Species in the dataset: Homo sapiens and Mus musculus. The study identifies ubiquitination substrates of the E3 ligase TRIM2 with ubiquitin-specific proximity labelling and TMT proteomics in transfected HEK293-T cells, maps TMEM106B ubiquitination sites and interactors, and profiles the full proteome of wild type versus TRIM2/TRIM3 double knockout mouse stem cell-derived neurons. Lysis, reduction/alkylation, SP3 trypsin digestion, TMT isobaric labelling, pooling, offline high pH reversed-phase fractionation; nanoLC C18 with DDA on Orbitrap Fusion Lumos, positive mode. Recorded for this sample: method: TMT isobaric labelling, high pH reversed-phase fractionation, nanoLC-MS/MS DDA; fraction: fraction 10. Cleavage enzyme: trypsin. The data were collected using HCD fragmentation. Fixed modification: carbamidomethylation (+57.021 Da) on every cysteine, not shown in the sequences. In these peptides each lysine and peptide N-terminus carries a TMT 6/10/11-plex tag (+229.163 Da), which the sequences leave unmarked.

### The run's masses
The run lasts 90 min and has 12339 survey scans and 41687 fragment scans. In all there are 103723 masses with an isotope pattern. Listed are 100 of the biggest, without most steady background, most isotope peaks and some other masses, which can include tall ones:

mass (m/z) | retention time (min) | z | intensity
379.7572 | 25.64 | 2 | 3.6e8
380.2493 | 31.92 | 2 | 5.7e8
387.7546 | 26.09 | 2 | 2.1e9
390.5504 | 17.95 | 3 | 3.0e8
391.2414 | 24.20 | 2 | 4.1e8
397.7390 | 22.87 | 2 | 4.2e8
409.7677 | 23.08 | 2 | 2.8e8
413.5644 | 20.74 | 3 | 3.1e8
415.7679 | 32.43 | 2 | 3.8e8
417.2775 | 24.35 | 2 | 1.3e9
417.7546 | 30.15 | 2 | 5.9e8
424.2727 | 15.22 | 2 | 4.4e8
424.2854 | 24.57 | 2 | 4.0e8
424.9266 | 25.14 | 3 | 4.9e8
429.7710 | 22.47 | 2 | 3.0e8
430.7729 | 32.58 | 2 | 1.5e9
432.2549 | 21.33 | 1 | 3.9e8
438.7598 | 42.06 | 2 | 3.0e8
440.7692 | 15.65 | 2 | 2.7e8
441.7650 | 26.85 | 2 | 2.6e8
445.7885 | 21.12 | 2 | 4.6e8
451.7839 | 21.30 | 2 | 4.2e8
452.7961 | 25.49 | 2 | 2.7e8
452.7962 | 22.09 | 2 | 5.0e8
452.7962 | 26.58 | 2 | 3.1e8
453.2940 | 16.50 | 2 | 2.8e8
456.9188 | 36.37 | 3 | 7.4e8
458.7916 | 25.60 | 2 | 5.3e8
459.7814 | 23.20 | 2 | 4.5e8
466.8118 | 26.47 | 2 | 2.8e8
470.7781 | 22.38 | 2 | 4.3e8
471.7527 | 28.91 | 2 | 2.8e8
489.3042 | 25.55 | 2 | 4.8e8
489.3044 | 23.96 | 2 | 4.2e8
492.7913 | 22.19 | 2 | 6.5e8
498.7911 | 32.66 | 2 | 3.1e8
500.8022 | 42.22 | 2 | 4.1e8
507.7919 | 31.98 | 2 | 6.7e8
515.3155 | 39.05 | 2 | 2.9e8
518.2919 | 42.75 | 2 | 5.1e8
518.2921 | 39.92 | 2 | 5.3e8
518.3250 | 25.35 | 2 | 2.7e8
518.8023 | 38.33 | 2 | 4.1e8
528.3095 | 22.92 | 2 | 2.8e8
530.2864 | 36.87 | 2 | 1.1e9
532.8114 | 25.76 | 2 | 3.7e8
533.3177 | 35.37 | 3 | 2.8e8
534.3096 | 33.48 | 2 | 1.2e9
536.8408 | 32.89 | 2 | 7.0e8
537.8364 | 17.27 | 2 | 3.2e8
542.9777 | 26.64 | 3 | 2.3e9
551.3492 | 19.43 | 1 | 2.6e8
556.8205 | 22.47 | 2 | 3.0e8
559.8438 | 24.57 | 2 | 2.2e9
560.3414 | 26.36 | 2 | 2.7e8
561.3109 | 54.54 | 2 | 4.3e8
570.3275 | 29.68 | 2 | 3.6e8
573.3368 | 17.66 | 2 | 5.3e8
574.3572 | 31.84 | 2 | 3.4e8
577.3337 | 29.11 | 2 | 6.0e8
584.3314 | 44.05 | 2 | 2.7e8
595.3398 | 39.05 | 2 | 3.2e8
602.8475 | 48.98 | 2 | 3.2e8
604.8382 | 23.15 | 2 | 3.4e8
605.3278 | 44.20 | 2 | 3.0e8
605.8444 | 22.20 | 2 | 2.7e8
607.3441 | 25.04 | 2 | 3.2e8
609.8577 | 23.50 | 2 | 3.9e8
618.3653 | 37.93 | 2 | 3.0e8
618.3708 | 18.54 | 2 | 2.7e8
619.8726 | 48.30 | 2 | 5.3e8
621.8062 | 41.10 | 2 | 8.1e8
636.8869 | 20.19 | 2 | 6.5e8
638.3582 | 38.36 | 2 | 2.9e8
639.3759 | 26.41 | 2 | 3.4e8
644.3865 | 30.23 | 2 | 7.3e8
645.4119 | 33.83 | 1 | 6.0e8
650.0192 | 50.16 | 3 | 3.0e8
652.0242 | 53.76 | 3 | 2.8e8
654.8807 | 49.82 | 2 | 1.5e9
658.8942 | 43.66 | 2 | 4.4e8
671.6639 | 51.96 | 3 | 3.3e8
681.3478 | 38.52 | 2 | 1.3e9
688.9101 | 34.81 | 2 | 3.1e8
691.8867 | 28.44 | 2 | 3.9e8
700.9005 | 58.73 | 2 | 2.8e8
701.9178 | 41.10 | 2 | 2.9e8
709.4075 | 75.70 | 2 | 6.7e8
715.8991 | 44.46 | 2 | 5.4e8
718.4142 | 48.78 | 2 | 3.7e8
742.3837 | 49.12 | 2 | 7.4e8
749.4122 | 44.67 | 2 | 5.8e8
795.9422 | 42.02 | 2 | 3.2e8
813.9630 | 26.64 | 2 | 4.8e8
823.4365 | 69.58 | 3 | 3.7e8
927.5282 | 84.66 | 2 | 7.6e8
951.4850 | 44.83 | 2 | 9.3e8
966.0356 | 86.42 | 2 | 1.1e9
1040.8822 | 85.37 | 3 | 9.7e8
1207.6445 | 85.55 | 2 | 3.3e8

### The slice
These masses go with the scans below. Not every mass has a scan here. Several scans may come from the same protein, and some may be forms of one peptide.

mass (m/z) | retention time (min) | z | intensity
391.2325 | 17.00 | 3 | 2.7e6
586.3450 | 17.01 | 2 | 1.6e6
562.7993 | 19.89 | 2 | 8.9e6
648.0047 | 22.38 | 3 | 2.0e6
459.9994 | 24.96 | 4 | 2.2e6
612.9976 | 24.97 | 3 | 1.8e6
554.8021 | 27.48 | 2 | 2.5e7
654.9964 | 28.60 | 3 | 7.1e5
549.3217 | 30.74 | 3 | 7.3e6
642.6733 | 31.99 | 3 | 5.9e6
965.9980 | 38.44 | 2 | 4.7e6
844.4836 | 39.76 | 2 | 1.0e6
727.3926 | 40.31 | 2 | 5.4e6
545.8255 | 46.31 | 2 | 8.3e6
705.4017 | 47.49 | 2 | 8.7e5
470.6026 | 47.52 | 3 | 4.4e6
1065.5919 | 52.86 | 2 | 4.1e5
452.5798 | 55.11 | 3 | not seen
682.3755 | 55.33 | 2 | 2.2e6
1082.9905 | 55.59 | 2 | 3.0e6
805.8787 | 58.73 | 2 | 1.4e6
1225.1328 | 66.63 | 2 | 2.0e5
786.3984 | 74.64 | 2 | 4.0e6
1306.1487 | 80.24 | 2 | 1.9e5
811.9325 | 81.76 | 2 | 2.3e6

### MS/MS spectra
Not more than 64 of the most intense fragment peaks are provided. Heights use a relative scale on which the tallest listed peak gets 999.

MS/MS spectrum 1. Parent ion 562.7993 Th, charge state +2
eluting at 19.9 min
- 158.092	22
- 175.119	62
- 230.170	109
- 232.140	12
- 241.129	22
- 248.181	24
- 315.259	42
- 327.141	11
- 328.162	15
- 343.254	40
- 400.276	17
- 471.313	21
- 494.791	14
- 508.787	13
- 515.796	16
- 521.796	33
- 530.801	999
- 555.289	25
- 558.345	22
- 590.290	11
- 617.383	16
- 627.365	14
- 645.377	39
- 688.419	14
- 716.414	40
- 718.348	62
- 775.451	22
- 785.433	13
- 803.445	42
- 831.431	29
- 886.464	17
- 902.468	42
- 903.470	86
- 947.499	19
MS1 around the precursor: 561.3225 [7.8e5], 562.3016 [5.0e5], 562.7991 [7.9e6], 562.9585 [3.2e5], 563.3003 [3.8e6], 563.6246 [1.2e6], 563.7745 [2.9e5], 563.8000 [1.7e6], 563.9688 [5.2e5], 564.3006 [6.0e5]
Interpretation: LGASSASM[+15.9949]R [0.99]
From: IgLON family member 5 (Iglon5, Q8HW98)
Matched peaks:
m/z 175.119: y1 +R
m/z 343.254: b1 +L
m/z 400.276: b2 +G
m/z 471.313: b3 +A
m/z 558.345: b4 +S
m/z 645.377: b5 +S
m/z 716.414: b6 +A
m/z 803.445: b7 +S
m/z 158.092: y1-17
m/z 590.290: y6-64
m/z 718.348: y8-64
m/z 627.365: b5-18
m/z 785.433: b7-18
m/z 315.259: a1
m/z 617.383: a5
m/z 688.419: a6
m/z 775.451: a7
m/z 530.801: prec-64^2+
m/z 230.170: tag ion

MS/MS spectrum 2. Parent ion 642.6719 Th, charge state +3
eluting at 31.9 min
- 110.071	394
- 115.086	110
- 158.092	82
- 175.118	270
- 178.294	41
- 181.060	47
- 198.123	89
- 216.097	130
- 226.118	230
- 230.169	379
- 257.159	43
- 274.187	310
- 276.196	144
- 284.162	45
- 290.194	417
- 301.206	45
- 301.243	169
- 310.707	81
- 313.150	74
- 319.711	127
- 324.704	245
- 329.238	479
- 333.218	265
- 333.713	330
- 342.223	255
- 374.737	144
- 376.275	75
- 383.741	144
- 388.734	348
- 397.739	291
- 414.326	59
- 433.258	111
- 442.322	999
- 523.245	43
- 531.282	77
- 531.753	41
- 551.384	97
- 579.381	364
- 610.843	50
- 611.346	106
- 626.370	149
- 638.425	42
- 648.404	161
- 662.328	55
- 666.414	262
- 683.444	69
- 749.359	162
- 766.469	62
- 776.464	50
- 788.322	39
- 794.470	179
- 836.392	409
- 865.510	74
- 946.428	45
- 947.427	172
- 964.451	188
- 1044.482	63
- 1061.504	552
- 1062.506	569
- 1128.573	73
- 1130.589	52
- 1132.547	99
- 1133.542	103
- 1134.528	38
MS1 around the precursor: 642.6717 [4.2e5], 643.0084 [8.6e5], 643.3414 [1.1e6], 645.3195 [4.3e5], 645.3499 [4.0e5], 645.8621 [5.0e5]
Interpretation: VLHSQAPQSSMQEVR [0.99]
From: AarF domain-containing protein kinase 1 (Adck1, Q9D0L4)
Matched peaks:
m/z 175.118: y1 +R
m/z 274.187: y2 +V
m/z 531.282: y4 +QE
m/z 662.328: y5 +M
m/z 749.359: y6 +S
m/z 836.392: y7 +S
m/z 964.451: y8 +Q
m/z 1061.504: y9 +P
m/z 1132.547: y10 +A
m/z 329.238: b1 +V
m/z 442.322: b2 +L
m/z 579.381: b3 +H
m/z 290.194: b3^2+
m/z 666.414: b4 +S
m/z 333.713: b4^2+
m/z 794.470: b5 +Q
m/z 397.739: b5^2+
m/z 865.510: b6 +A
m/z 433.258: b6^2+
m/z 158.092: y1-17
m/z 257.159: y2-17
m/z 947.427: y8-17
m/z 1044.482: y9-17
m/z 648.404: b4-18
m/z 324.704: b4-18^2+
m/z 776.464: b5-18
m/z 388.734: b5-18^2+
m/z 301.243: a1
m/z 414.326: a2
m/z 551.384: a3
m/z 198.123: internal-PQ-28
m/z 216.097: internal-SQ
m/z 226.118: internal-PQ
m/z 313.150: internal-PQS
m/z 110.071: imm(H)
m/z 230.169: tag ion
m/z 1062.506: y9 isotope
m/z 1133.542: y10 isotope

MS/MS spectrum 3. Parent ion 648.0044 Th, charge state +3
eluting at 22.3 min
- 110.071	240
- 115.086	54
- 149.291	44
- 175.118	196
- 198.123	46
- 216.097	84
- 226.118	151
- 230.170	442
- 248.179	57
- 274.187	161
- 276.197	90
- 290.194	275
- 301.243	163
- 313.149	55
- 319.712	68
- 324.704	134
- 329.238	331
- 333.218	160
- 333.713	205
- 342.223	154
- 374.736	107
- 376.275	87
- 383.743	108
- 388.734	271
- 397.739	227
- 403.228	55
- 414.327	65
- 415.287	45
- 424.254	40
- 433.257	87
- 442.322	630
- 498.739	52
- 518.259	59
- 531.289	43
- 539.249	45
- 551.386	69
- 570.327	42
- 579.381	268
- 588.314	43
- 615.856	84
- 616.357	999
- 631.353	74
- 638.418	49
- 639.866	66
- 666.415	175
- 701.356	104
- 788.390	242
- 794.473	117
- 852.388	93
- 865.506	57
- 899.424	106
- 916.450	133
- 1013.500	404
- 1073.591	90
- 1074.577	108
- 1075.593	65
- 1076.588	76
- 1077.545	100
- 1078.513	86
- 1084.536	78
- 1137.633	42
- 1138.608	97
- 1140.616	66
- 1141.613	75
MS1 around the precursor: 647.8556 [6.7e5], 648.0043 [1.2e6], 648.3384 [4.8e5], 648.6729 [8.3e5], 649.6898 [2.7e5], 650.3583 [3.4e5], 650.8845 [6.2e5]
Compared with scan 2, this peptide measures about 16.00 Da heavier. Recurring here: that scan's b4^2+, b5, b5^2+, b6, b6^2+, y1, y2 and y4. Shifted by that mass: scan 2's y7 to 852.388.
Interpretation: VLHSQAPQSSM[+15.9949]QEVR [0.99]
From: AarF domain-containing protein kinase 1 (Adck1, Q9D0L4)
Matched peaks:
m/z 175.118: y1 +R
m/z 274.187: y2 +V
m/z 403.228: y3 +E
m/z 531.289: y4 +Q
m/z 852.388: y7 +SSM[+15.9949]
m/z 539.249: y9^2+ +PQ
m/z 329.238: b1 +V
m/z 442.322: b2 +L
m/z 579.381: b3 +H
m/z 290.194: b3^2+
m/z 666.415: b4 +S
m/z 333.713: b4^2+
m/z 794.473: b5 +Q
m/z 397.739: b5^2+
m/z 865.506: b6 +A
m/z 433.257: b6^2+
m/z 701.356: y6-64
m/z 788.390: y7-64
m/z 916.450: y8-64
m/z 1013.500: y9-64
m/z 1084.536: y10-64
m/z 324.704: b4-18^2+
m/z 388.734: b5-18^2+
m/z 424.254: b6-18^2+
m/z 1073.591: b8-17
m/z 301.243: a1
m/z 414.327: a2
m/z 551.386: a3
m/z 638.418: a4
m/z 198.123: internal-PQ-28
m/z 216.097: internal-SQ
m/z 226.118: internal-PQ
m/z 313.149: internal-PQS
m/z 110.071: imm(H)
m/z 230.170: tag ion

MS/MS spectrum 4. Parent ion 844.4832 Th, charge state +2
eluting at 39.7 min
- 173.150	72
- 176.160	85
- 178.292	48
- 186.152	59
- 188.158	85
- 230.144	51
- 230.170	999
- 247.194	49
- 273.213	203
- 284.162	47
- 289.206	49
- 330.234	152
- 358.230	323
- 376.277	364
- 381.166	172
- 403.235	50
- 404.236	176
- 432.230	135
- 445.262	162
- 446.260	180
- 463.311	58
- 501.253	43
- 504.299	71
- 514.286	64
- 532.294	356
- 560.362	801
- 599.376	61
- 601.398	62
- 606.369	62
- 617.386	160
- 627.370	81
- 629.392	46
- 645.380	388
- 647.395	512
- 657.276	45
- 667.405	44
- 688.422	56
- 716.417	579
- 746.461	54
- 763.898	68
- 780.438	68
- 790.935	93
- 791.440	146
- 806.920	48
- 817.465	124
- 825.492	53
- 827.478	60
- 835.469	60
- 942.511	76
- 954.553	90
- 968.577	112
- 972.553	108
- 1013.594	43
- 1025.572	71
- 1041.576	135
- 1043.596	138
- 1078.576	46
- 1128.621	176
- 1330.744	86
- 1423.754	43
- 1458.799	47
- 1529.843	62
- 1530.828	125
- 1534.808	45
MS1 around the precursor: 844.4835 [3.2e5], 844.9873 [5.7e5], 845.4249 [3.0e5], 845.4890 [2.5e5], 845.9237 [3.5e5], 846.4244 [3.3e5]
Interpretation: QSSLAEPVSPSK [0.98]
From: A-kinase anchor protein 10, mitochondrial (Akap10, O88845)
Matched peaks:
m/z 376.277: y1 +K
m/z 463.311: y2 +S
m/z 560.362: y3 +P
m/z 647.395: y4 +S
m/z 746.461: y5 +V
m/z 972.553: y7 +EP
m/z 1043.596: y8 +A
m/z 1330.744: y11 +SSL
m/z 358.230: b1 +Q
m/z 445.262: b2 +S
m/z 532.294: b3 +S
m/z 645.380: b4 +L
m/z 716.417: b5 +A
m/z 942.511: b7 +EP
m/z 1041.576: b8 +V
m/z 1128.621: b9 +S
m/z 954.553: y7-18
m/z 514.286: b3-18
m/z 627.370: b4-18
m/z 330.234: a1
m/z 504.299: a3
m/z 617.386: a4
m/z 688.422: a5
m/z 284.162: internal-PVS
m/z 230.170: tag ion

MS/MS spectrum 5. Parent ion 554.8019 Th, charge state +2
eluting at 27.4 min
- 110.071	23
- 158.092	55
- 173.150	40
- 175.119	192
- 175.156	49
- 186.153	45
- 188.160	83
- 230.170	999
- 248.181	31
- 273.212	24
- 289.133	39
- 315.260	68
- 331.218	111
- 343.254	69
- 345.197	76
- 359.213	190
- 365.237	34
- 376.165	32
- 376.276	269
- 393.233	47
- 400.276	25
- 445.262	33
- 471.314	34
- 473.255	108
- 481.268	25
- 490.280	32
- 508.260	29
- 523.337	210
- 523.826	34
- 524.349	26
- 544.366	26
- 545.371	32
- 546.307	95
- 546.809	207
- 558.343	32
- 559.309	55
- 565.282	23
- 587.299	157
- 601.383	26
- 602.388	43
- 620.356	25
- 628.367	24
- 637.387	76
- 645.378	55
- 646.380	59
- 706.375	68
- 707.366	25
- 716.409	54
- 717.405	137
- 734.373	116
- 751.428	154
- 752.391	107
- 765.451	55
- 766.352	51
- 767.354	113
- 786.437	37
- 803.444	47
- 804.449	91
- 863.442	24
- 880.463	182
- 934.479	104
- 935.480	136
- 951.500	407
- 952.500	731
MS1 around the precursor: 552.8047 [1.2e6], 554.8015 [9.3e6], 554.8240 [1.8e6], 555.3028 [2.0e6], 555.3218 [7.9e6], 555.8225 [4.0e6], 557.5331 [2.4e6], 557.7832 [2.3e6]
Against scan 1, the neutral mass is about 15.99 Da lighter. Shared peaks include that scan's b1, b2, b3, b4, b5, b6, b7 and y1.
Interpretation: LGASSASMR [0.90]
From: IgLON family member 5 (Iglon5, Q8HW98)
Matched peaks:
m/z 175.119: y1 +R
m/z 766.352: y8
m/z 343.254: b1 +L
m/z 400.276: b2 +G
m/z 471.314: b3 +A
m/z 558.343: b4 +S
m/z 645.378: b5 +S
m/z 716.409: b6 +A
m/z 803.444: b7 +S
m/z 934.479: b8 +M
m/z 158.092: y1-17
m/z 289.133: y2-17
m/z 376.165: y3-17
m/z 315.260: a1
m/z 230.170: tag ion

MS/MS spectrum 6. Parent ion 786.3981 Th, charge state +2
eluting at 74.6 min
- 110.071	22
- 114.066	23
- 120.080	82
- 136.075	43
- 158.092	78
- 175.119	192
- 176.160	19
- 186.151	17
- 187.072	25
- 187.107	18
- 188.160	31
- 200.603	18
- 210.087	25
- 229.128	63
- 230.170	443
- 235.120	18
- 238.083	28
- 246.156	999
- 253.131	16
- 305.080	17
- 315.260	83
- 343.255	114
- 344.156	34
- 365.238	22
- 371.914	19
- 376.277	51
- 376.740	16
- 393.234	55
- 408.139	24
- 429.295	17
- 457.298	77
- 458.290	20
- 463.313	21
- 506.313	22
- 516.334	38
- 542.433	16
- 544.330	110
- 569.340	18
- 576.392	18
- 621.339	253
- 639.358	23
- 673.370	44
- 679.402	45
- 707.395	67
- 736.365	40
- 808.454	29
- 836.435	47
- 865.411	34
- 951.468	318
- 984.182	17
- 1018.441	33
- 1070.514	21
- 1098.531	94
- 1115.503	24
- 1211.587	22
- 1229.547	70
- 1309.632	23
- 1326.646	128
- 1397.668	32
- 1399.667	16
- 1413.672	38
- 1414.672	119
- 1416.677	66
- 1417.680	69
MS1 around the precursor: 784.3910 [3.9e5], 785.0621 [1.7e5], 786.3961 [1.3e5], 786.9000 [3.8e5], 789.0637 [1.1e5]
Interpretation: LNSYEDFLDAR [0.99]
From: Leucyl-cystinyl aminopeptidase (Lnpep, Q8C129)
Matched peaks:
m/z 175.119: y1 +R
m/z 246.156: y2 +A
m/z 621.339: y5 +FLD
m/z 736.365: y6 +D
m/z 865.411: y7 +E
m/z 1115.503: y9 +SY
m/z 1229.547: y10 +N
m/z 343.255: b1 +L
m/z 457.298: b2 +N
m/z 544.330: b3 +S
m/z 707.395: b4 +Y
m/z 836.435: b5 +E
m/z 951.468: b6 +D
m/z 1098.531: b7 +F
m/z 1326.646: b9 +LD
m/z 1397.668: b10 +A
m/z 158.092: y1-17
m/z 229.128: y2-17
m/z 344.156: y3-17
m/z 1309.632: b9-17
m/z 315.260: a1
m/z 516.334: a3
m/z 679.402: a4
m/z 187.072: internal-DA
m/z 408.139: internal-YED
m/z 120.080: imm(F)
m/z 136.075: imm(Y)
m/z 230.170: tag ion

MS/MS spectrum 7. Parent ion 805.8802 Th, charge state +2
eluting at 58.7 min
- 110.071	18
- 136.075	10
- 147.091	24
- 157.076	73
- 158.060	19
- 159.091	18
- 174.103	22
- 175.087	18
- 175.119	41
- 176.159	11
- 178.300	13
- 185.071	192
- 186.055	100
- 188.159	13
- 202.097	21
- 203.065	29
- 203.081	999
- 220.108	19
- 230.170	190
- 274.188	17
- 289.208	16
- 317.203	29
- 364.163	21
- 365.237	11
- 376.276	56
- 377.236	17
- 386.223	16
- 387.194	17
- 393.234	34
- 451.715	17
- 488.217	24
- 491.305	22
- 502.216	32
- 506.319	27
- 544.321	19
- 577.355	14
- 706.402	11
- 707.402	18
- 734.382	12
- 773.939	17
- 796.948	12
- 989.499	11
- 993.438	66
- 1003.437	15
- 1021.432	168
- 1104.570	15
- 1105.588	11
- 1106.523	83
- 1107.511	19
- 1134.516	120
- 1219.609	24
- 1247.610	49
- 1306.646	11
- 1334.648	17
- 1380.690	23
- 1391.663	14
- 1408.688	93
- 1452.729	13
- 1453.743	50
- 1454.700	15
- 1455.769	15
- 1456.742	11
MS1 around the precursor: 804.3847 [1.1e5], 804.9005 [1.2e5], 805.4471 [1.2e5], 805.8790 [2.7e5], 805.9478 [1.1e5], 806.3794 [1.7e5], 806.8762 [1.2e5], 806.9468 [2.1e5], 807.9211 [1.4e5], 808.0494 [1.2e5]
Interpretation: unidentified

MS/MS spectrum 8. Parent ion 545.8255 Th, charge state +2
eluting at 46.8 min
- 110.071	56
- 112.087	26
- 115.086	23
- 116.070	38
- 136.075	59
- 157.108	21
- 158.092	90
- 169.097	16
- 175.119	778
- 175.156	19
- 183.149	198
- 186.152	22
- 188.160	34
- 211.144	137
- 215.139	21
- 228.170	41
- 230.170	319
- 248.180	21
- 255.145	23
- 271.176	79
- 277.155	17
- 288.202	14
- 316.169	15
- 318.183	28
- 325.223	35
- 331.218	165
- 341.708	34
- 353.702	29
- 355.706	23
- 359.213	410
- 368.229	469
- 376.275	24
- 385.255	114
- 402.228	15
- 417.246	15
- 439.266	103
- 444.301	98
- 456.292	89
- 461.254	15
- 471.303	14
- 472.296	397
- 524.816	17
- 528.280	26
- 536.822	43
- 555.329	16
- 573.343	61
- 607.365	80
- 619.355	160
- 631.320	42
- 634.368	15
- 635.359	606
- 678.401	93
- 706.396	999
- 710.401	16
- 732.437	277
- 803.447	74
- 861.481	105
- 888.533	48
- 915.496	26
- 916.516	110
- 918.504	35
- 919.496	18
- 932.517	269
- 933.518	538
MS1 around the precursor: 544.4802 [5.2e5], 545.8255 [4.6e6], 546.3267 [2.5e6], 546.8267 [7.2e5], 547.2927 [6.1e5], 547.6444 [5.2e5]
Interpretation: EIYAPIR [0.99]
From: Inactive hydroxysteroid dehydrogenase-like protein 1 (Hsdl1, Q8BTX9)
Matched peaks:
m/z 175.119: y1 +R
m/z 288.202: y2 +I
m/z 385.255: y3 +P
m/z 456.292: y4 +A
m/z 619.355: y5 +Y
m/z 732.437: y6 +I
m/z 359.213: b1 +E
m/z 472.296: b2 +I
m/z 635.359: b3 +Y
m/z 706.396: b4 +A
m/z 803.447: b5 +P
m/z 157.108: y1-18
m/z 158.092: y1-17
m/z 271.176: y2-17
m/z 368.229: y3-17
m/z 439.266: y4-17
m/z 331.218: a1
m/z 444.301: a2
m/z 607.365: a3
m/z 678.401: a4
m/z 536.822: prec-18^2+
m/z 169.097: internal-AP
m/z 183.149: internal-PI-28
m/z 211.144: internal-PI
m/z 277.155: internal-IY
m/z 112.087: imm(R-17)
m/z 136.075: imm(Y)
m/z 230.170: tag ion

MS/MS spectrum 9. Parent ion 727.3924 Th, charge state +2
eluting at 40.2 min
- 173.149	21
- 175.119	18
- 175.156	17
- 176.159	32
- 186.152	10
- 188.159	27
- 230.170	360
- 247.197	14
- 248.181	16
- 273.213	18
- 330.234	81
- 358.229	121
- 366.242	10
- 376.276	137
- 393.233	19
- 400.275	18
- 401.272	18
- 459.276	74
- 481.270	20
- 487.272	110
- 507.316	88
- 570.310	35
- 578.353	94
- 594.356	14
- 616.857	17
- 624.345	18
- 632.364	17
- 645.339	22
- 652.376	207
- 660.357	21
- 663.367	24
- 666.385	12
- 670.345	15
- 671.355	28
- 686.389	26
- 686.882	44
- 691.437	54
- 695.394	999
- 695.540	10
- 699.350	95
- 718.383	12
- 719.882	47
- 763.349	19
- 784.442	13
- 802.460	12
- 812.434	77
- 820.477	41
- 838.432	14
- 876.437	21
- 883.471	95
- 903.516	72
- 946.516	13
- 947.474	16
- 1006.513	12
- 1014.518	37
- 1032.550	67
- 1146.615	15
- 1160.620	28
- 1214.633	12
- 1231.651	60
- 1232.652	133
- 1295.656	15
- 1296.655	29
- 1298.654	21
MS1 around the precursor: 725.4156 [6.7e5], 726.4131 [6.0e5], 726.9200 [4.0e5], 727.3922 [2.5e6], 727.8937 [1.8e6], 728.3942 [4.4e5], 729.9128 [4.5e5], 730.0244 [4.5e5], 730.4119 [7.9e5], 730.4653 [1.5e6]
Interpretation: QEM[+15.9949]ELAMK [0.99]
From: Protein RUFY3 (Rufy3, Q9D394)
Matched peaks:
m/z 376.276: y1 +K
m/z 507.316: y2 +M
m/z 578.353: y3 +A
m/z 691.437: y4 +L
m/z 820.477: y5 +E
m/z 358.229: b1 +Q
m/z 487.272: b2 +E
m/z 763.349: b4 +M[+15.9949]E
m/z 876.437: b5 +L
m/z 947.474: b6 +A
m/z 903.516: y6-64
m/z 570.310: b3-64
m/z 699.350: b4-64
m/z 812.434: b5-64
m/z 883.471: b6-64
m/z 1014.518: b7-64
m/z 330.234: a1
m/z 459.276: a2
m/z 695.394: prec-64^2+
m/z 718.383: prec-18^2+
m/z 230.170: tag ion

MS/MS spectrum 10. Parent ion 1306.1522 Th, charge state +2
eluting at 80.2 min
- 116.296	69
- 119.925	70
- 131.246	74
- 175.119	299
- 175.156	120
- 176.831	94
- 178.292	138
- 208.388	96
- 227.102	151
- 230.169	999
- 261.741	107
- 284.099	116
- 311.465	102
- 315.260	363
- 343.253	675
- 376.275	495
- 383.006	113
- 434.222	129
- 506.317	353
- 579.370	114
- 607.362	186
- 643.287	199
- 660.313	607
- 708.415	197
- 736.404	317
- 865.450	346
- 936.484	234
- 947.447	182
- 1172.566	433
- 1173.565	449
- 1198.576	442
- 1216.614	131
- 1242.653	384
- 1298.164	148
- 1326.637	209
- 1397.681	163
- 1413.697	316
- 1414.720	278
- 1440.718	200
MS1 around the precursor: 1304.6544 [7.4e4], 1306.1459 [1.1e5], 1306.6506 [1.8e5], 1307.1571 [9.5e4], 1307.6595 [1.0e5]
Interpretation: LYTEEAFDQLPQSTVPEMQR [0.99]
From: Probable ATP-dependent RNA helicase DHX35 (Dhx35, A2ACQ1)
Matched peaks:
m/z 175.119: y1 +R
m/z 434.222: y3 +MQ
m/z 660.313: y5 +PE
m/z 947.447: y8 +STV
m/z 1172.566: y10 +PQ
m/z 1413.697: y12 +QL
m/z 343.253: b1 +L
m/z 506.317: b2 +Y
m/z 607.362: b3 +T
m/z 736.404: b4 +E
m/z 865.450: b5 +E
m/z 936.484: b6 +A
m/z 1198.576: b8 +FD
m/z 1326.637: b9 +Q
m/z 643.287: y5-17
m/z 315.260: a1
m/z 579.370: a3
m/z 708.415: a4
m/z 227.102: internal-PE
m/z 230.169: tag ion
m/z 1173.565: y10 isotope

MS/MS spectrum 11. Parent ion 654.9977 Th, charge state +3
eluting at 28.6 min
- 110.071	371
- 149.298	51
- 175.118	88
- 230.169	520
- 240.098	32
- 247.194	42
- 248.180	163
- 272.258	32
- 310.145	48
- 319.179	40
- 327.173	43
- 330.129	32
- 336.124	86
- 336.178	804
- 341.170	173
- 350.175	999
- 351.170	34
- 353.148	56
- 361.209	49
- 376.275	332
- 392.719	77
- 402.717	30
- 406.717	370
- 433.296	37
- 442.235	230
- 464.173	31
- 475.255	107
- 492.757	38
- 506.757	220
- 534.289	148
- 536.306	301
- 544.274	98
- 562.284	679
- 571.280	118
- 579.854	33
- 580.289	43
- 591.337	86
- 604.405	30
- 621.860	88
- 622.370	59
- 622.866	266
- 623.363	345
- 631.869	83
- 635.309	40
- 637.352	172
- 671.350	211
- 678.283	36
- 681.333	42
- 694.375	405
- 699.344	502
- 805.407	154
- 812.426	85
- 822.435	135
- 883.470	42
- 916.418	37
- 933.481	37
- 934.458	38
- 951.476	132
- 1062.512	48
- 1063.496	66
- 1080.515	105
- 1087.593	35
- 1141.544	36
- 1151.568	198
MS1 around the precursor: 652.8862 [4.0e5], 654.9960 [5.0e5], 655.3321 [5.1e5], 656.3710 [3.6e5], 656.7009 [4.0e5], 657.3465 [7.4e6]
Interpretation: MGGSHLAEEQGTCK [0.99]
From: Ceramide synthase 5 (Cers5, Q9D6K9)
Matched peaks:
m/z 376.275: y1 +K
m/z 536.306: y2 +C
m/z 637.352: y3 +T
m/z 319.179: y3^2+
m/z 694.375: y4 +G
m/z 822.435: y5 +Q
m/z 951.476: y6 +E
m/z 1080.515: y7 +E
m/z 361.209: b1 +M
m/z 475.255: b3 +GG
m/z 562.284: b4 +S
m/z 699.344: b5 +H
m/z 350.175: b5^2+
m/z 812.426: b6 +L
m/z 406.717: b6^2+
m/z 883.470: b7 +A
m/z 442.235: b7^2+
m/z 506.757: b8^2+ +E
m/z 1141.544: b9 +E
m/z 571.280: b9^2+
m/z 635.309: b10^2+ +Q
m/z 805.407: y5-17
m/z 402.717: y5-18^2+
m/z 1062.512: y7-18
m/z 1063.496: y7-17
m/z 544.274: b4-18
m/z 681.333: b5-18
m/z 341.170: b5-18^2+
m/z 534.289: a4
m/z 671.350: a5
m/z 330.129: internal-AEE
m/z 110.071: imm(H)
m/z 230.169: tag ion

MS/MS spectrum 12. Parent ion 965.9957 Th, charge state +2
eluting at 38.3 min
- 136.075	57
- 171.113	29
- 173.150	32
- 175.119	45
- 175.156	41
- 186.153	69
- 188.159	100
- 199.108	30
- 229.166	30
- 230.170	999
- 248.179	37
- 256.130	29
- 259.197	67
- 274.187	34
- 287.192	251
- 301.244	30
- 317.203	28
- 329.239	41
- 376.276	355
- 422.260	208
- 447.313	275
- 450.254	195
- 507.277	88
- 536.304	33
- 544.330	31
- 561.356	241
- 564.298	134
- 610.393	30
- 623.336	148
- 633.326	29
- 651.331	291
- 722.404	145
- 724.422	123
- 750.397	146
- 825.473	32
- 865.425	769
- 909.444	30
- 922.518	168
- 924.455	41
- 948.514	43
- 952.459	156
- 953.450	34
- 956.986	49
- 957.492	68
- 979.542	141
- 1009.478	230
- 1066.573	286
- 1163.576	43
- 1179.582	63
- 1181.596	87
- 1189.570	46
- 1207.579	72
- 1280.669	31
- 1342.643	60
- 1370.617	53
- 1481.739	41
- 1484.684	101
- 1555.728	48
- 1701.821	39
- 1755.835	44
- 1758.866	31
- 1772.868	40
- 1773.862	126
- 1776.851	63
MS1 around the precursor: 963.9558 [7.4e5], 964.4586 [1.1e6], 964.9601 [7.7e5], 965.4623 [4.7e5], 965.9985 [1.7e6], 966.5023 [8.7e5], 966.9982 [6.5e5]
Interpretation: GYGGSVDSGPTYNAK [0.99]
From: Disintegrin and metalloproteinase domain-containing protein 9 (Adam9, Q61072)
Matched peaks:
m/z 376.276: y1 +K
m/z 447.313: y2 +A
m/z 561.356: y3 +N
m/z 724.422: y4 +Y
m/z 825.473: y5 +T
m/z 922.518: y6 +P
m/z 979.542: y7 +G
m/z 1066.573: y8 +S
m/z 1181.596: y9 +D
m/z 1280.669: y10 +V
m/z 1481.739: y13 +GGS
m/z 287.192: b1 +G
m/z 450.254: b2 +Y
m/z 507.277: b3 +G
m/z 564.298: b4 +G
m/z 651.331: b5 +S
m/z 750.397: b6 +V
m/z 865.425: b7 +D
m/z 952.459: b8 +S
m/z 1009.478: b9 +G
m/z 1207.579: b11 +PT
m/z 1484.684: b13 +YN
m/z 1555.728: b14 +A
m/z 544.330: y3-17
m/z 1189.570: b11-18
m/z 259.197: a1
m/z 422.260: a2
m/z 536.304: a4
m/z 623.336: a5
m/z 722.404: a6
m/z 1179.582: a11
m/z 956.986: prec-18^2+
m/z 957.492: prec-17^2+
m/z 171.113: internal-PT-28
m/z 199.108: internal-PT
m/z 256.130: internal-GPT
m/z 136.075: imm(Y)
m/z 230.170: tag ion

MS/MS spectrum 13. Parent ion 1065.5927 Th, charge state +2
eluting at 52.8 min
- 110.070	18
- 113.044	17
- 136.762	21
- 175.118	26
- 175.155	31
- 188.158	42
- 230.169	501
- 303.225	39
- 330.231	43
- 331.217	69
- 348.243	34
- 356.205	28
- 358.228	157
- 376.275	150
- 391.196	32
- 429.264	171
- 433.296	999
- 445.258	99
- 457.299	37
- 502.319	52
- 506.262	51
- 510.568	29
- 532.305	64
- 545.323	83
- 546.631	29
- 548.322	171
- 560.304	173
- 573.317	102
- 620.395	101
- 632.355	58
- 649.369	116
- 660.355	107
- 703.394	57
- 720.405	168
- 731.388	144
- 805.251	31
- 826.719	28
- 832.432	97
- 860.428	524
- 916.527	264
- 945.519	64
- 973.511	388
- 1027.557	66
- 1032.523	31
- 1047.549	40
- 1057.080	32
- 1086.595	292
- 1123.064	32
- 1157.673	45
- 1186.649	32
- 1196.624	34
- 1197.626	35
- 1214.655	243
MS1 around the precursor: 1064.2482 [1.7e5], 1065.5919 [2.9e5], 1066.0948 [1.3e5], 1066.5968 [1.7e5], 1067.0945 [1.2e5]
Interpretation: TNQSAELIQPVATN[+0.9840]GK [0.99]
From: Leucyl-cystinyl aminopeptidase (Lnpep, Q8C129)
Matched peaks:
m/z 376.275: y1 +K
m/z 433.296: y2 +G
m/z 548.322: y3 +N[+0.9840]
m/z 649.369: y4 +T
m/z 720.405: y5 +A
m/z 916.527: y7 +PV
m/z 1157.673: y9 +IQ
m/z 331.217: b1 +T
m/z 445.258: b2 +N
m/z 573.317: b3 +Q
m/z 660.355: b4 +S
m/z 731.388: b5 +A
m/z 860.428: b6 +E
m/z 973.511: b7 +L
m/z 1086.595: b8 +I
m/z 1214.655: b9 +Q
m/z 1027.557: y8-17
m/z 1197.626: b9-17
m/z 303.225: a1
m/z 545.323: a3
m/z 632.355: a4
m/z 703.394: a5
m/z 832.432: a6
m/z 945.519: a7
m/z 1057.080: prec-17^2+
m/z 230.169: tag ion

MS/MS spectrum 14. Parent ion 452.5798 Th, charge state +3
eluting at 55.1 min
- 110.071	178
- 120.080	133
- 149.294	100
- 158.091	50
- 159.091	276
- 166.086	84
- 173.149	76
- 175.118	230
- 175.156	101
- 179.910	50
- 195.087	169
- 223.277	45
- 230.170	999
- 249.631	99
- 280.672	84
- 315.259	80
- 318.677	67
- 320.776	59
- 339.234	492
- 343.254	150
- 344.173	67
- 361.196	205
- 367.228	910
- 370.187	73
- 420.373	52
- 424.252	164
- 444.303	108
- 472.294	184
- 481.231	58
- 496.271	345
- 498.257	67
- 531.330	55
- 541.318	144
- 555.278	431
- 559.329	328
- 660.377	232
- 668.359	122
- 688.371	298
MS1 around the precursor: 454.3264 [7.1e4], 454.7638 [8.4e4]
Interpretation: LESELGHWR [0.99]
From: Thyroid hormone receptor interactor 11 (Trip11, B2RY51)
Matched peaks:
m/z 175.118: y1 +R
m/z 361.196: y2 +W
m/z 498.257: y3 +H
m/z 249.631: y3^2+
m/z 555.278: y4 +G
m/z 668.359: y5 +L
m/z 343.254: b1 +L
m/z 472.294: b2 +E
m/z 559.329: b3 +S
m/z 688.371: b4 +E
m/z 158.091: y1-17
m/z 344.173: y2-17
m/z 481.231: y3-17
m/z 541.318: b3-18
m/z 315.259: a1
m/z 444.303: a2
m/z 531.330: a3
m/z 660.377: a4
m/z 195.087: internal-GH
m/z 110.071: imm(H)
m/z 159.091: imm(W)
m/z 230.170: tag ion

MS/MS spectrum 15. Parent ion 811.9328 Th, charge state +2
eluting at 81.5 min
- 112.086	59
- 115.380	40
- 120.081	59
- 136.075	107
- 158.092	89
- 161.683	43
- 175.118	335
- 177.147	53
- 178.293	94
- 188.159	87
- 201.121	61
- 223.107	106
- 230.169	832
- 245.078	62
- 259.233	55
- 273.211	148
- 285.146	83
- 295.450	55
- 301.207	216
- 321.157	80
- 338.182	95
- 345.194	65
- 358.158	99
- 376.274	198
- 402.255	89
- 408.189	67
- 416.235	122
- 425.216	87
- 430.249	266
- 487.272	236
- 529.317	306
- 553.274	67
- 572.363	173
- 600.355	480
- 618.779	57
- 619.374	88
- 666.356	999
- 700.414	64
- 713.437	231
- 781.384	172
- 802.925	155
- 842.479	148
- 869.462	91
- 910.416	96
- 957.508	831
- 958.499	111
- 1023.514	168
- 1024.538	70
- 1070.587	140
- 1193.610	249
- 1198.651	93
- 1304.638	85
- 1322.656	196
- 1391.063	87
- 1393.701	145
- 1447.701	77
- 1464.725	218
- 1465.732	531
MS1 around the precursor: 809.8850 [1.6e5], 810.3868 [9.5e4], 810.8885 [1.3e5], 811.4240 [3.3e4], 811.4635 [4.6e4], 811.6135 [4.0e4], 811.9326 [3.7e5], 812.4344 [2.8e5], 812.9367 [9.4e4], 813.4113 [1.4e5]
Interpretation: AEGILEDLQSYR [0.99]
From: CYFIP-related Rac1 interactor B (Cyrib, Q921M7)
Matched peaks:
m/z 175.118: y1 +R
m/z 338.182: y2 +Y
m/z 425.216: y3 +S
m/z 553.274: y4 +Q
m/z 666.356: y5 +L
m/z 781.384: y6 +D
m/z 910.416: y7 +E
m/z 1023.514: y8 +L
m/z 1193.610: y10 +GI
m/z 1322.656: y11 +E
m/z 301.207: b1 +A
m/z 430.249: b2 +E
m/z 487.272: b3 +G
m/z 600.355: b4 +I
m/z 713.437: b5 +L
m/z 842.479: b6 +E
m/z 957.508: b7 +D
m/z 1070.587: b8 +L
m/z 1198.651: b9 +Q
m/z 158.092: y1-17
m/z 321.157: y2-17
m/z 408.189: y3-17
m/z 1304.638: y11-18
m/z 273.211: a1
m/z 402.255: a2
m/z 572.363: a4
m/z 802.925: prec-18^2+
m/z 245.078: internal-ED
m/z 358.158: internal-LED
m/z 112.086: imm(R-17)
m/z 136.075: imm(Y)
m/z 230.169: tag ion

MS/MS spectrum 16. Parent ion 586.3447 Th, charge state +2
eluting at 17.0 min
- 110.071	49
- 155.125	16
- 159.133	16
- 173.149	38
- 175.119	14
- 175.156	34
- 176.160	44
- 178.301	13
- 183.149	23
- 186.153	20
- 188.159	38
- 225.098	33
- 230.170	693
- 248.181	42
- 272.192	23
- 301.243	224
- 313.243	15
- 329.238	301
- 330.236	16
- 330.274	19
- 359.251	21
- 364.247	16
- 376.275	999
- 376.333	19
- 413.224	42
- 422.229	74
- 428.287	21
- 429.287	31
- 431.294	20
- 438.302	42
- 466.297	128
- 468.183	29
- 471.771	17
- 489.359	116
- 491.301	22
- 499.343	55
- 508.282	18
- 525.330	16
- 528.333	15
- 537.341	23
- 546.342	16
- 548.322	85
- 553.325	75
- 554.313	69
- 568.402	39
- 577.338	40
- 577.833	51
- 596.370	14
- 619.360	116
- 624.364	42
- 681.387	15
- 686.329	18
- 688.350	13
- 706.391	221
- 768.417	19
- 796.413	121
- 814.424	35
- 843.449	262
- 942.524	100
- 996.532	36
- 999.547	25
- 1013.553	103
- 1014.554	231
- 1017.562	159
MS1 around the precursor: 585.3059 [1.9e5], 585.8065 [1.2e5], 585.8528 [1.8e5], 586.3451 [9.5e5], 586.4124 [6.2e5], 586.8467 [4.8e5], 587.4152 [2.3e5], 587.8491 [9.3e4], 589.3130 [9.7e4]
Interpretation: VHSAGDK [0.98]
From: Cyclin-T1 (Ccnt1, Q9QWV9)
Matched peaks:
m/z 376.275: y1 +K
m/z 491.301: y2 +D
m/z 548.322: y3 +G
m/z 619.360: y4 +A
m/z 706.391: y5 +S
m/z 843.449: y6 +H
m/z 422.229: y6^2+
m/z 329.238: b1 +V
m/z 466.297: b2 +H
m/z 553.325: b3 +S
m/z 624.364: b4 +A
m/z 681.387: b5 +G
m/z 796.413: b6 +D
m/z 359.251: y1-17
m/z 413.224: y6-18^2+
m/z 301.243: a1
m/z 438.302: a2
m/z 525.330: a3
m/z 596.370: a4
m/z 768.417: a6
m/z 577.338: prec-18^2+
m/z 577.833: prec-17^2+
m/z 225.098: internal-HS
m/z 110.071: imm(H)
m/z 230.170: tag ion

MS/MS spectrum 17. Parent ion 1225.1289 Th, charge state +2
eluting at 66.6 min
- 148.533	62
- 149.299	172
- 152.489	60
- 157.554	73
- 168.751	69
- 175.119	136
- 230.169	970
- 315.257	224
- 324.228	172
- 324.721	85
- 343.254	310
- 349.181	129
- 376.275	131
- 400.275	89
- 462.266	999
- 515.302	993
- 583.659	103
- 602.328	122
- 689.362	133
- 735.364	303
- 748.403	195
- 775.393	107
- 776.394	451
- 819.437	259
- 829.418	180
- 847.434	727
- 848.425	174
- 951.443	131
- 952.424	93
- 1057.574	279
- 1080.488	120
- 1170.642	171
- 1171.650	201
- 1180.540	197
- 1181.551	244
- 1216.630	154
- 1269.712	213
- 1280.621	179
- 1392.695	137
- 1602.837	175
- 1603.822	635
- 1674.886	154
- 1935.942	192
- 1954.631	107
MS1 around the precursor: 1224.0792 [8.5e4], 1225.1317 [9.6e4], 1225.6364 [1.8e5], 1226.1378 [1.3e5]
Interpretation: LGDSSSAPLLVTQSEGTDLSSR [0.99]
From: A-kinase anchor protein 10, mitochondrial (Akap10, O88845)
Matched peaks:
m/z 175.119: y1 +R
m/z 349.181: y3 +SS
m/z 462.266: y4 +L
m/z 735.364: y7 +GTD
m/z 951.443: y9 +SE
m/z 1180.540: y11 +TQ
m/z 1392.695: y13 +LV
m/z 1602.837: y15 +PL
m/z 343.254: b1 +L
m/z 400.275: b2 +G
m/z 515.302: b3 +D
m/z 602.328: b4 +S
m/z 689.362: b5 +S
m/z 776.394: b6 +S
m/z 847.434: b7 +A
m/z 1057.574: b9 +PL
m/z 1170.642: b10 +L
m/z 1269.712: b11 +V
m/z 829.418: b7-18
m/z 315.257: a1
m/z 748.403: a6
m/z 819.437: a7
m/z 1216.630: prec-17^2+
m/z 324.228: internal-PLL
m/z 230.169: tag ion
m/z 1171.650: b10 isotope
m/z 1181.551: y11 isotope

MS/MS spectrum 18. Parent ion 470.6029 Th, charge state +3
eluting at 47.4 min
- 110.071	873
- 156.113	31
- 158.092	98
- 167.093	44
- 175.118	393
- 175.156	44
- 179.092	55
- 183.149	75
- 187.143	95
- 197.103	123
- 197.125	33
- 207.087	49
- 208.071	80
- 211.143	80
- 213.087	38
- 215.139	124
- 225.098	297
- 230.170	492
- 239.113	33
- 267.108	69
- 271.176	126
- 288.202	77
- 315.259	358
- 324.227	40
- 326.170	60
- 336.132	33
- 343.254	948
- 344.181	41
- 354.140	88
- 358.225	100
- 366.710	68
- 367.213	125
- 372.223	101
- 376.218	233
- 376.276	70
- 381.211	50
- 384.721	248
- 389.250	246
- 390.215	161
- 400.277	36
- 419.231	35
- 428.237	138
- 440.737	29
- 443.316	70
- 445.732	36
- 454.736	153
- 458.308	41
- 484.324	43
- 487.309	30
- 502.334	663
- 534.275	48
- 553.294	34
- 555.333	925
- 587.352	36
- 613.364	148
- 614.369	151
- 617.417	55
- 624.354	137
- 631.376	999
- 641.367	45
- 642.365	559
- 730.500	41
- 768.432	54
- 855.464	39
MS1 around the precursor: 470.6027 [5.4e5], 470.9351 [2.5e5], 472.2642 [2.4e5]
Interpretation: IPDSHEITLR [0.99]
From: WD repeat-containing protein 70 (Wdr70, Q3TWF6)
Matched peaks:
m/z 175.118: y1 +R
m/z 288.202: y2 +L
m/z 389.250: y3 +T
m/z 502.334: y4 +I
m/z 631.376: y5 +E
m/z 768.432: y6 +H
m/z 384.721: y6^2+
m/z 855.464: y7 +S
m/z 428.237: y7^2+
m/z 534.275: y9^2+ +PD
m/z 343.254: b1 +I
m/z 555.333: b3 +PD
m/z 642.365: b4 +S
m/z 390.215: b5^2+ +H
m/z 454.736: b6^2+ +E
m/z 158.092: y1-17
m/z 271.176: y2-17
m/z 372.223: y3-17
m/z 484.324: y4-18
m/z 613.364: y5-18
m/z 419.231: y7-18^2+
m/z 624.354: b4-18
m/z 381.211: b5-18^2+
m/z 445.732: b6-18^2+
m/z 315.259: a1
m/z 614.369: a4
m/z 187.143: internal-IT-28
m/z 197.103: internal-SH-28
m/z 207.087: internal-SH-18
m/z 213.087: internal-PD
m/z 215.139: internal-IT
m/z 225.098: internal-SH
m/z 239.113: internal-HE-28
m/z 267.108: internal-HE
m/z 326.170: internal-EIT-18
m/z 336.132: internal-SHE-18
m/z 344.181: internal-EIT
m/z 354.140: internal-SHE
m/z 110.071: imm(H)
m/z 230.170: tag ion

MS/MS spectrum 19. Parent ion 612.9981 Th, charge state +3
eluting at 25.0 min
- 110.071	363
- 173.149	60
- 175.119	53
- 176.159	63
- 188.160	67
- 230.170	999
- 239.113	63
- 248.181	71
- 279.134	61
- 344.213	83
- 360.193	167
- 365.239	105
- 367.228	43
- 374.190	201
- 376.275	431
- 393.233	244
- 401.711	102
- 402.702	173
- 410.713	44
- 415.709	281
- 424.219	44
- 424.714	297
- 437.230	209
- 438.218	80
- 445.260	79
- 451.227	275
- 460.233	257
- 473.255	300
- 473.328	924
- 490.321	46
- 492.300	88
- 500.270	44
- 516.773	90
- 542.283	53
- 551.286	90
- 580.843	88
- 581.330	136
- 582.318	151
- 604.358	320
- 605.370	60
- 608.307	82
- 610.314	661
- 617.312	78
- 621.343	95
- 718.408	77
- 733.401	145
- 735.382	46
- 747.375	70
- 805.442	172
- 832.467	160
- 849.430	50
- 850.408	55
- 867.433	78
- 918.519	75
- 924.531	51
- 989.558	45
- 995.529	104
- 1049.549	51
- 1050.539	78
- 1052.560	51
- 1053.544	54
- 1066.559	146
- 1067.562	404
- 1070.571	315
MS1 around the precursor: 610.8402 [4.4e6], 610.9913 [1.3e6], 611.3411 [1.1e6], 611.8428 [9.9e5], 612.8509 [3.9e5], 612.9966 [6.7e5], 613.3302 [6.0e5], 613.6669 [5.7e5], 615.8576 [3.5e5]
Interpretation: NEHHTALSNMPK [0.99]
From: Leucyl-cystinyl aminopeptidase (Lnpep, Q8C129)
Matched peaks:
m/z 376.275: y1 +K
m/z 473.328: y2 +P
m/z 718.408: y4 +NM
m/z 805.442: y5 +S
m/z 918.519: y6 +L
m/z 989.558: y7 +A
m/z 344.213: b1 +N
m/z 473.255: b2 +E
m/z 610.314: b3 +H
m/z 747.375: b4 +H
m/z 374.190: b4^2+
m/z 424.714: b5^2+ +T
m/z 460.233: b6^2+ +A
m/z 516.773: b7^2+ +L
m/z 617.312: b9^2+ +SN
m/z 415.709: b5-18^2+
m/z 451.227: b6-18^2+
m/z 551.286: b8-18^2+
m/z 608.307: b9-18^2+
m/z 445.260: a2
m/z 582.318: a3
m/z 239.113: internal-HT
m/z 110.071: imm(H)
m/z 230.170: tag ion

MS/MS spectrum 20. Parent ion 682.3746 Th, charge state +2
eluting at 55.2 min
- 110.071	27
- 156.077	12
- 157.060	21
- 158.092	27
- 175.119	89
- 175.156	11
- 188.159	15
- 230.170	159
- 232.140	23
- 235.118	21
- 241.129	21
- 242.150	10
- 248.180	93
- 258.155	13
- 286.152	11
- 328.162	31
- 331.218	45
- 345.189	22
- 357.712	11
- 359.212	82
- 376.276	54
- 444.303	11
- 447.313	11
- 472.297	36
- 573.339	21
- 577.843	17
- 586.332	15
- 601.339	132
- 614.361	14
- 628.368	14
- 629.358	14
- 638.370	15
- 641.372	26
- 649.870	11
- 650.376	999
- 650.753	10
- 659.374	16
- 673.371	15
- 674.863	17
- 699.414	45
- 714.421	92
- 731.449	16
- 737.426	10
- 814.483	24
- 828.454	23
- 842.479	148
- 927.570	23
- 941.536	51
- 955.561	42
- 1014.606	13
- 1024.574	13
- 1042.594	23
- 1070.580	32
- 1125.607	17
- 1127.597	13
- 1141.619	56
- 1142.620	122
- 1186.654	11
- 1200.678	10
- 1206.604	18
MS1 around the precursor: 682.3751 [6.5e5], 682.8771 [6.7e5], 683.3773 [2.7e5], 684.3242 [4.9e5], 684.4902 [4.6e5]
Interpretation: ELELQISM[+15.9949]R [0.99]
From: Protein RUFY3 (Rufy3, Q9D394)
Matched peaks:
m/z 175.119: y1 +R
m/z 359.212: b1 +E
m/z 472.297: b2 +L
m/z 601.339: b3 +E
m/z 714.421: b4 +L
m/z 842.479: b5 +Q
m/z 955.561: b6 +I
m/z 1042.594: b7 +S
m/z 158.092: y1-17
m/z 258.155: y2-64
m/z 345.189: y3-64
m/z 586.332: y5-64
m/z 699.414: y6-64
m/z 828.454: y7-64
m/z 941.536: y8-64
m/z 331.218: a1
m/z 444.303: a2
m/z 573.339: a3
m/z 814.483: a5
m/z 927.570: a6
m/z 1014.606: a7
m/z 650.376: prec-64^2+
m/z 673.371: prec-18^2+
m/z 230.170: tag ion

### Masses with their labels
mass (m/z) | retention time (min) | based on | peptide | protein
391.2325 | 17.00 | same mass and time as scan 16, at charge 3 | VHSAGDK | Ccnt1
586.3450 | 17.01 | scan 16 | VHSAGDK | Ccnt1
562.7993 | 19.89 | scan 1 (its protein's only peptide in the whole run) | LGASSASM[+15.9949]R | Iglon5 (rests on one peptide)
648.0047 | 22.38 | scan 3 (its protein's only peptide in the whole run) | VLHSQAPQSSM[+15.9949]QEVR | Adck1 (rests on one peptide)
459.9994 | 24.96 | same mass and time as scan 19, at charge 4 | NEHHTALSNMPK | Lnpep
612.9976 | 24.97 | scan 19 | NEHHTALSNMPK | Lnpep
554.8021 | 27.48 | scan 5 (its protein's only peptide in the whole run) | LGASSASMR | Iglon5 (rests on one peptide)
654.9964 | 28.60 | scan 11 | MGGSHLAEEQGTCK | Cers5
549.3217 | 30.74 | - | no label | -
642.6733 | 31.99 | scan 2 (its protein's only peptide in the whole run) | VLHSQAPQSSMQEVR | Adck1 (rests on one peptide)
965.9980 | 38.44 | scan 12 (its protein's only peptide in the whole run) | GYGGSVDSGPTYNAK | Adam9 (rests on one peptide)
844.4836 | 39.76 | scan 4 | QSSLAEPVSPSK | Akap10
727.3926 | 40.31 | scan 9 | QEM[+15.9949]ELAMK | Rufy3
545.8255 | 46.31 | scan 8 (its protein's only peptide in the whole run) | EIYAPIR | Hsdl1 (rests on one peptide)
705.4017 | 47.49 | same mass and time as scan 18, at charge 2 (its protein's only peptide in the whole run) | IPDSHEITLR | Wdr70 (rests on one peptide)
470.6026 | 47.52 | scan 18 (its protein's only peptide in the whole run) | IPDSHEITLR | Wdr70 (rests on one peptide)
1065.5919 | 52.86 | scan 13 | TNQSAELIQPVATN[+0.9840]GK | Lnpep
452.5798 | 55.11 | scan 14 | LESELGHWR | Trip11
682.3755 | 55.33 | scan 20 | ELELQISM[+15.9949]R | Rufy3
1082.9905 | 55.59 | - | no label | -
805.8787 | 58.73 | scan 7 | no label | -
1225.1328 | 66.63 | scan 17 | LGDSSSAPLLVTQSEGTDLSSR | Akap10
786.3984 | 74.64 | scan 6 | LNSYEDFLDAR | Lnpep
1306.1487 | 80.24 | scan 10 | LYTEEAFDQLPQSTVPEMQR | Dhx35
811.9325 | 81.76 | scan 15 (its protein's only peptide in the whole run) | AEGILEDLQSYR | Cyrib (rests on one peptide)

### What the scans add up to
- Scans 4 and 17: 2 peptides of A-kinase anchor protein 10, mitochondrial (Akap10, O88845). These scans cover residues 179-190 and 207-228 of its 662 residues.
- Scans 6, 13 and 19: 3 peptides of Leucyl-cystinyl aminopeptidase (Lnpep, Q8C129). These scans cover residues 144-159, 322-333 and 505-515 of its 1025 residues.
- Scans 9 and 20: 2 peptides of Protein RUFY3 (Rufy3, Q9D394). These scans cover residues 362-378 of its 469 residues.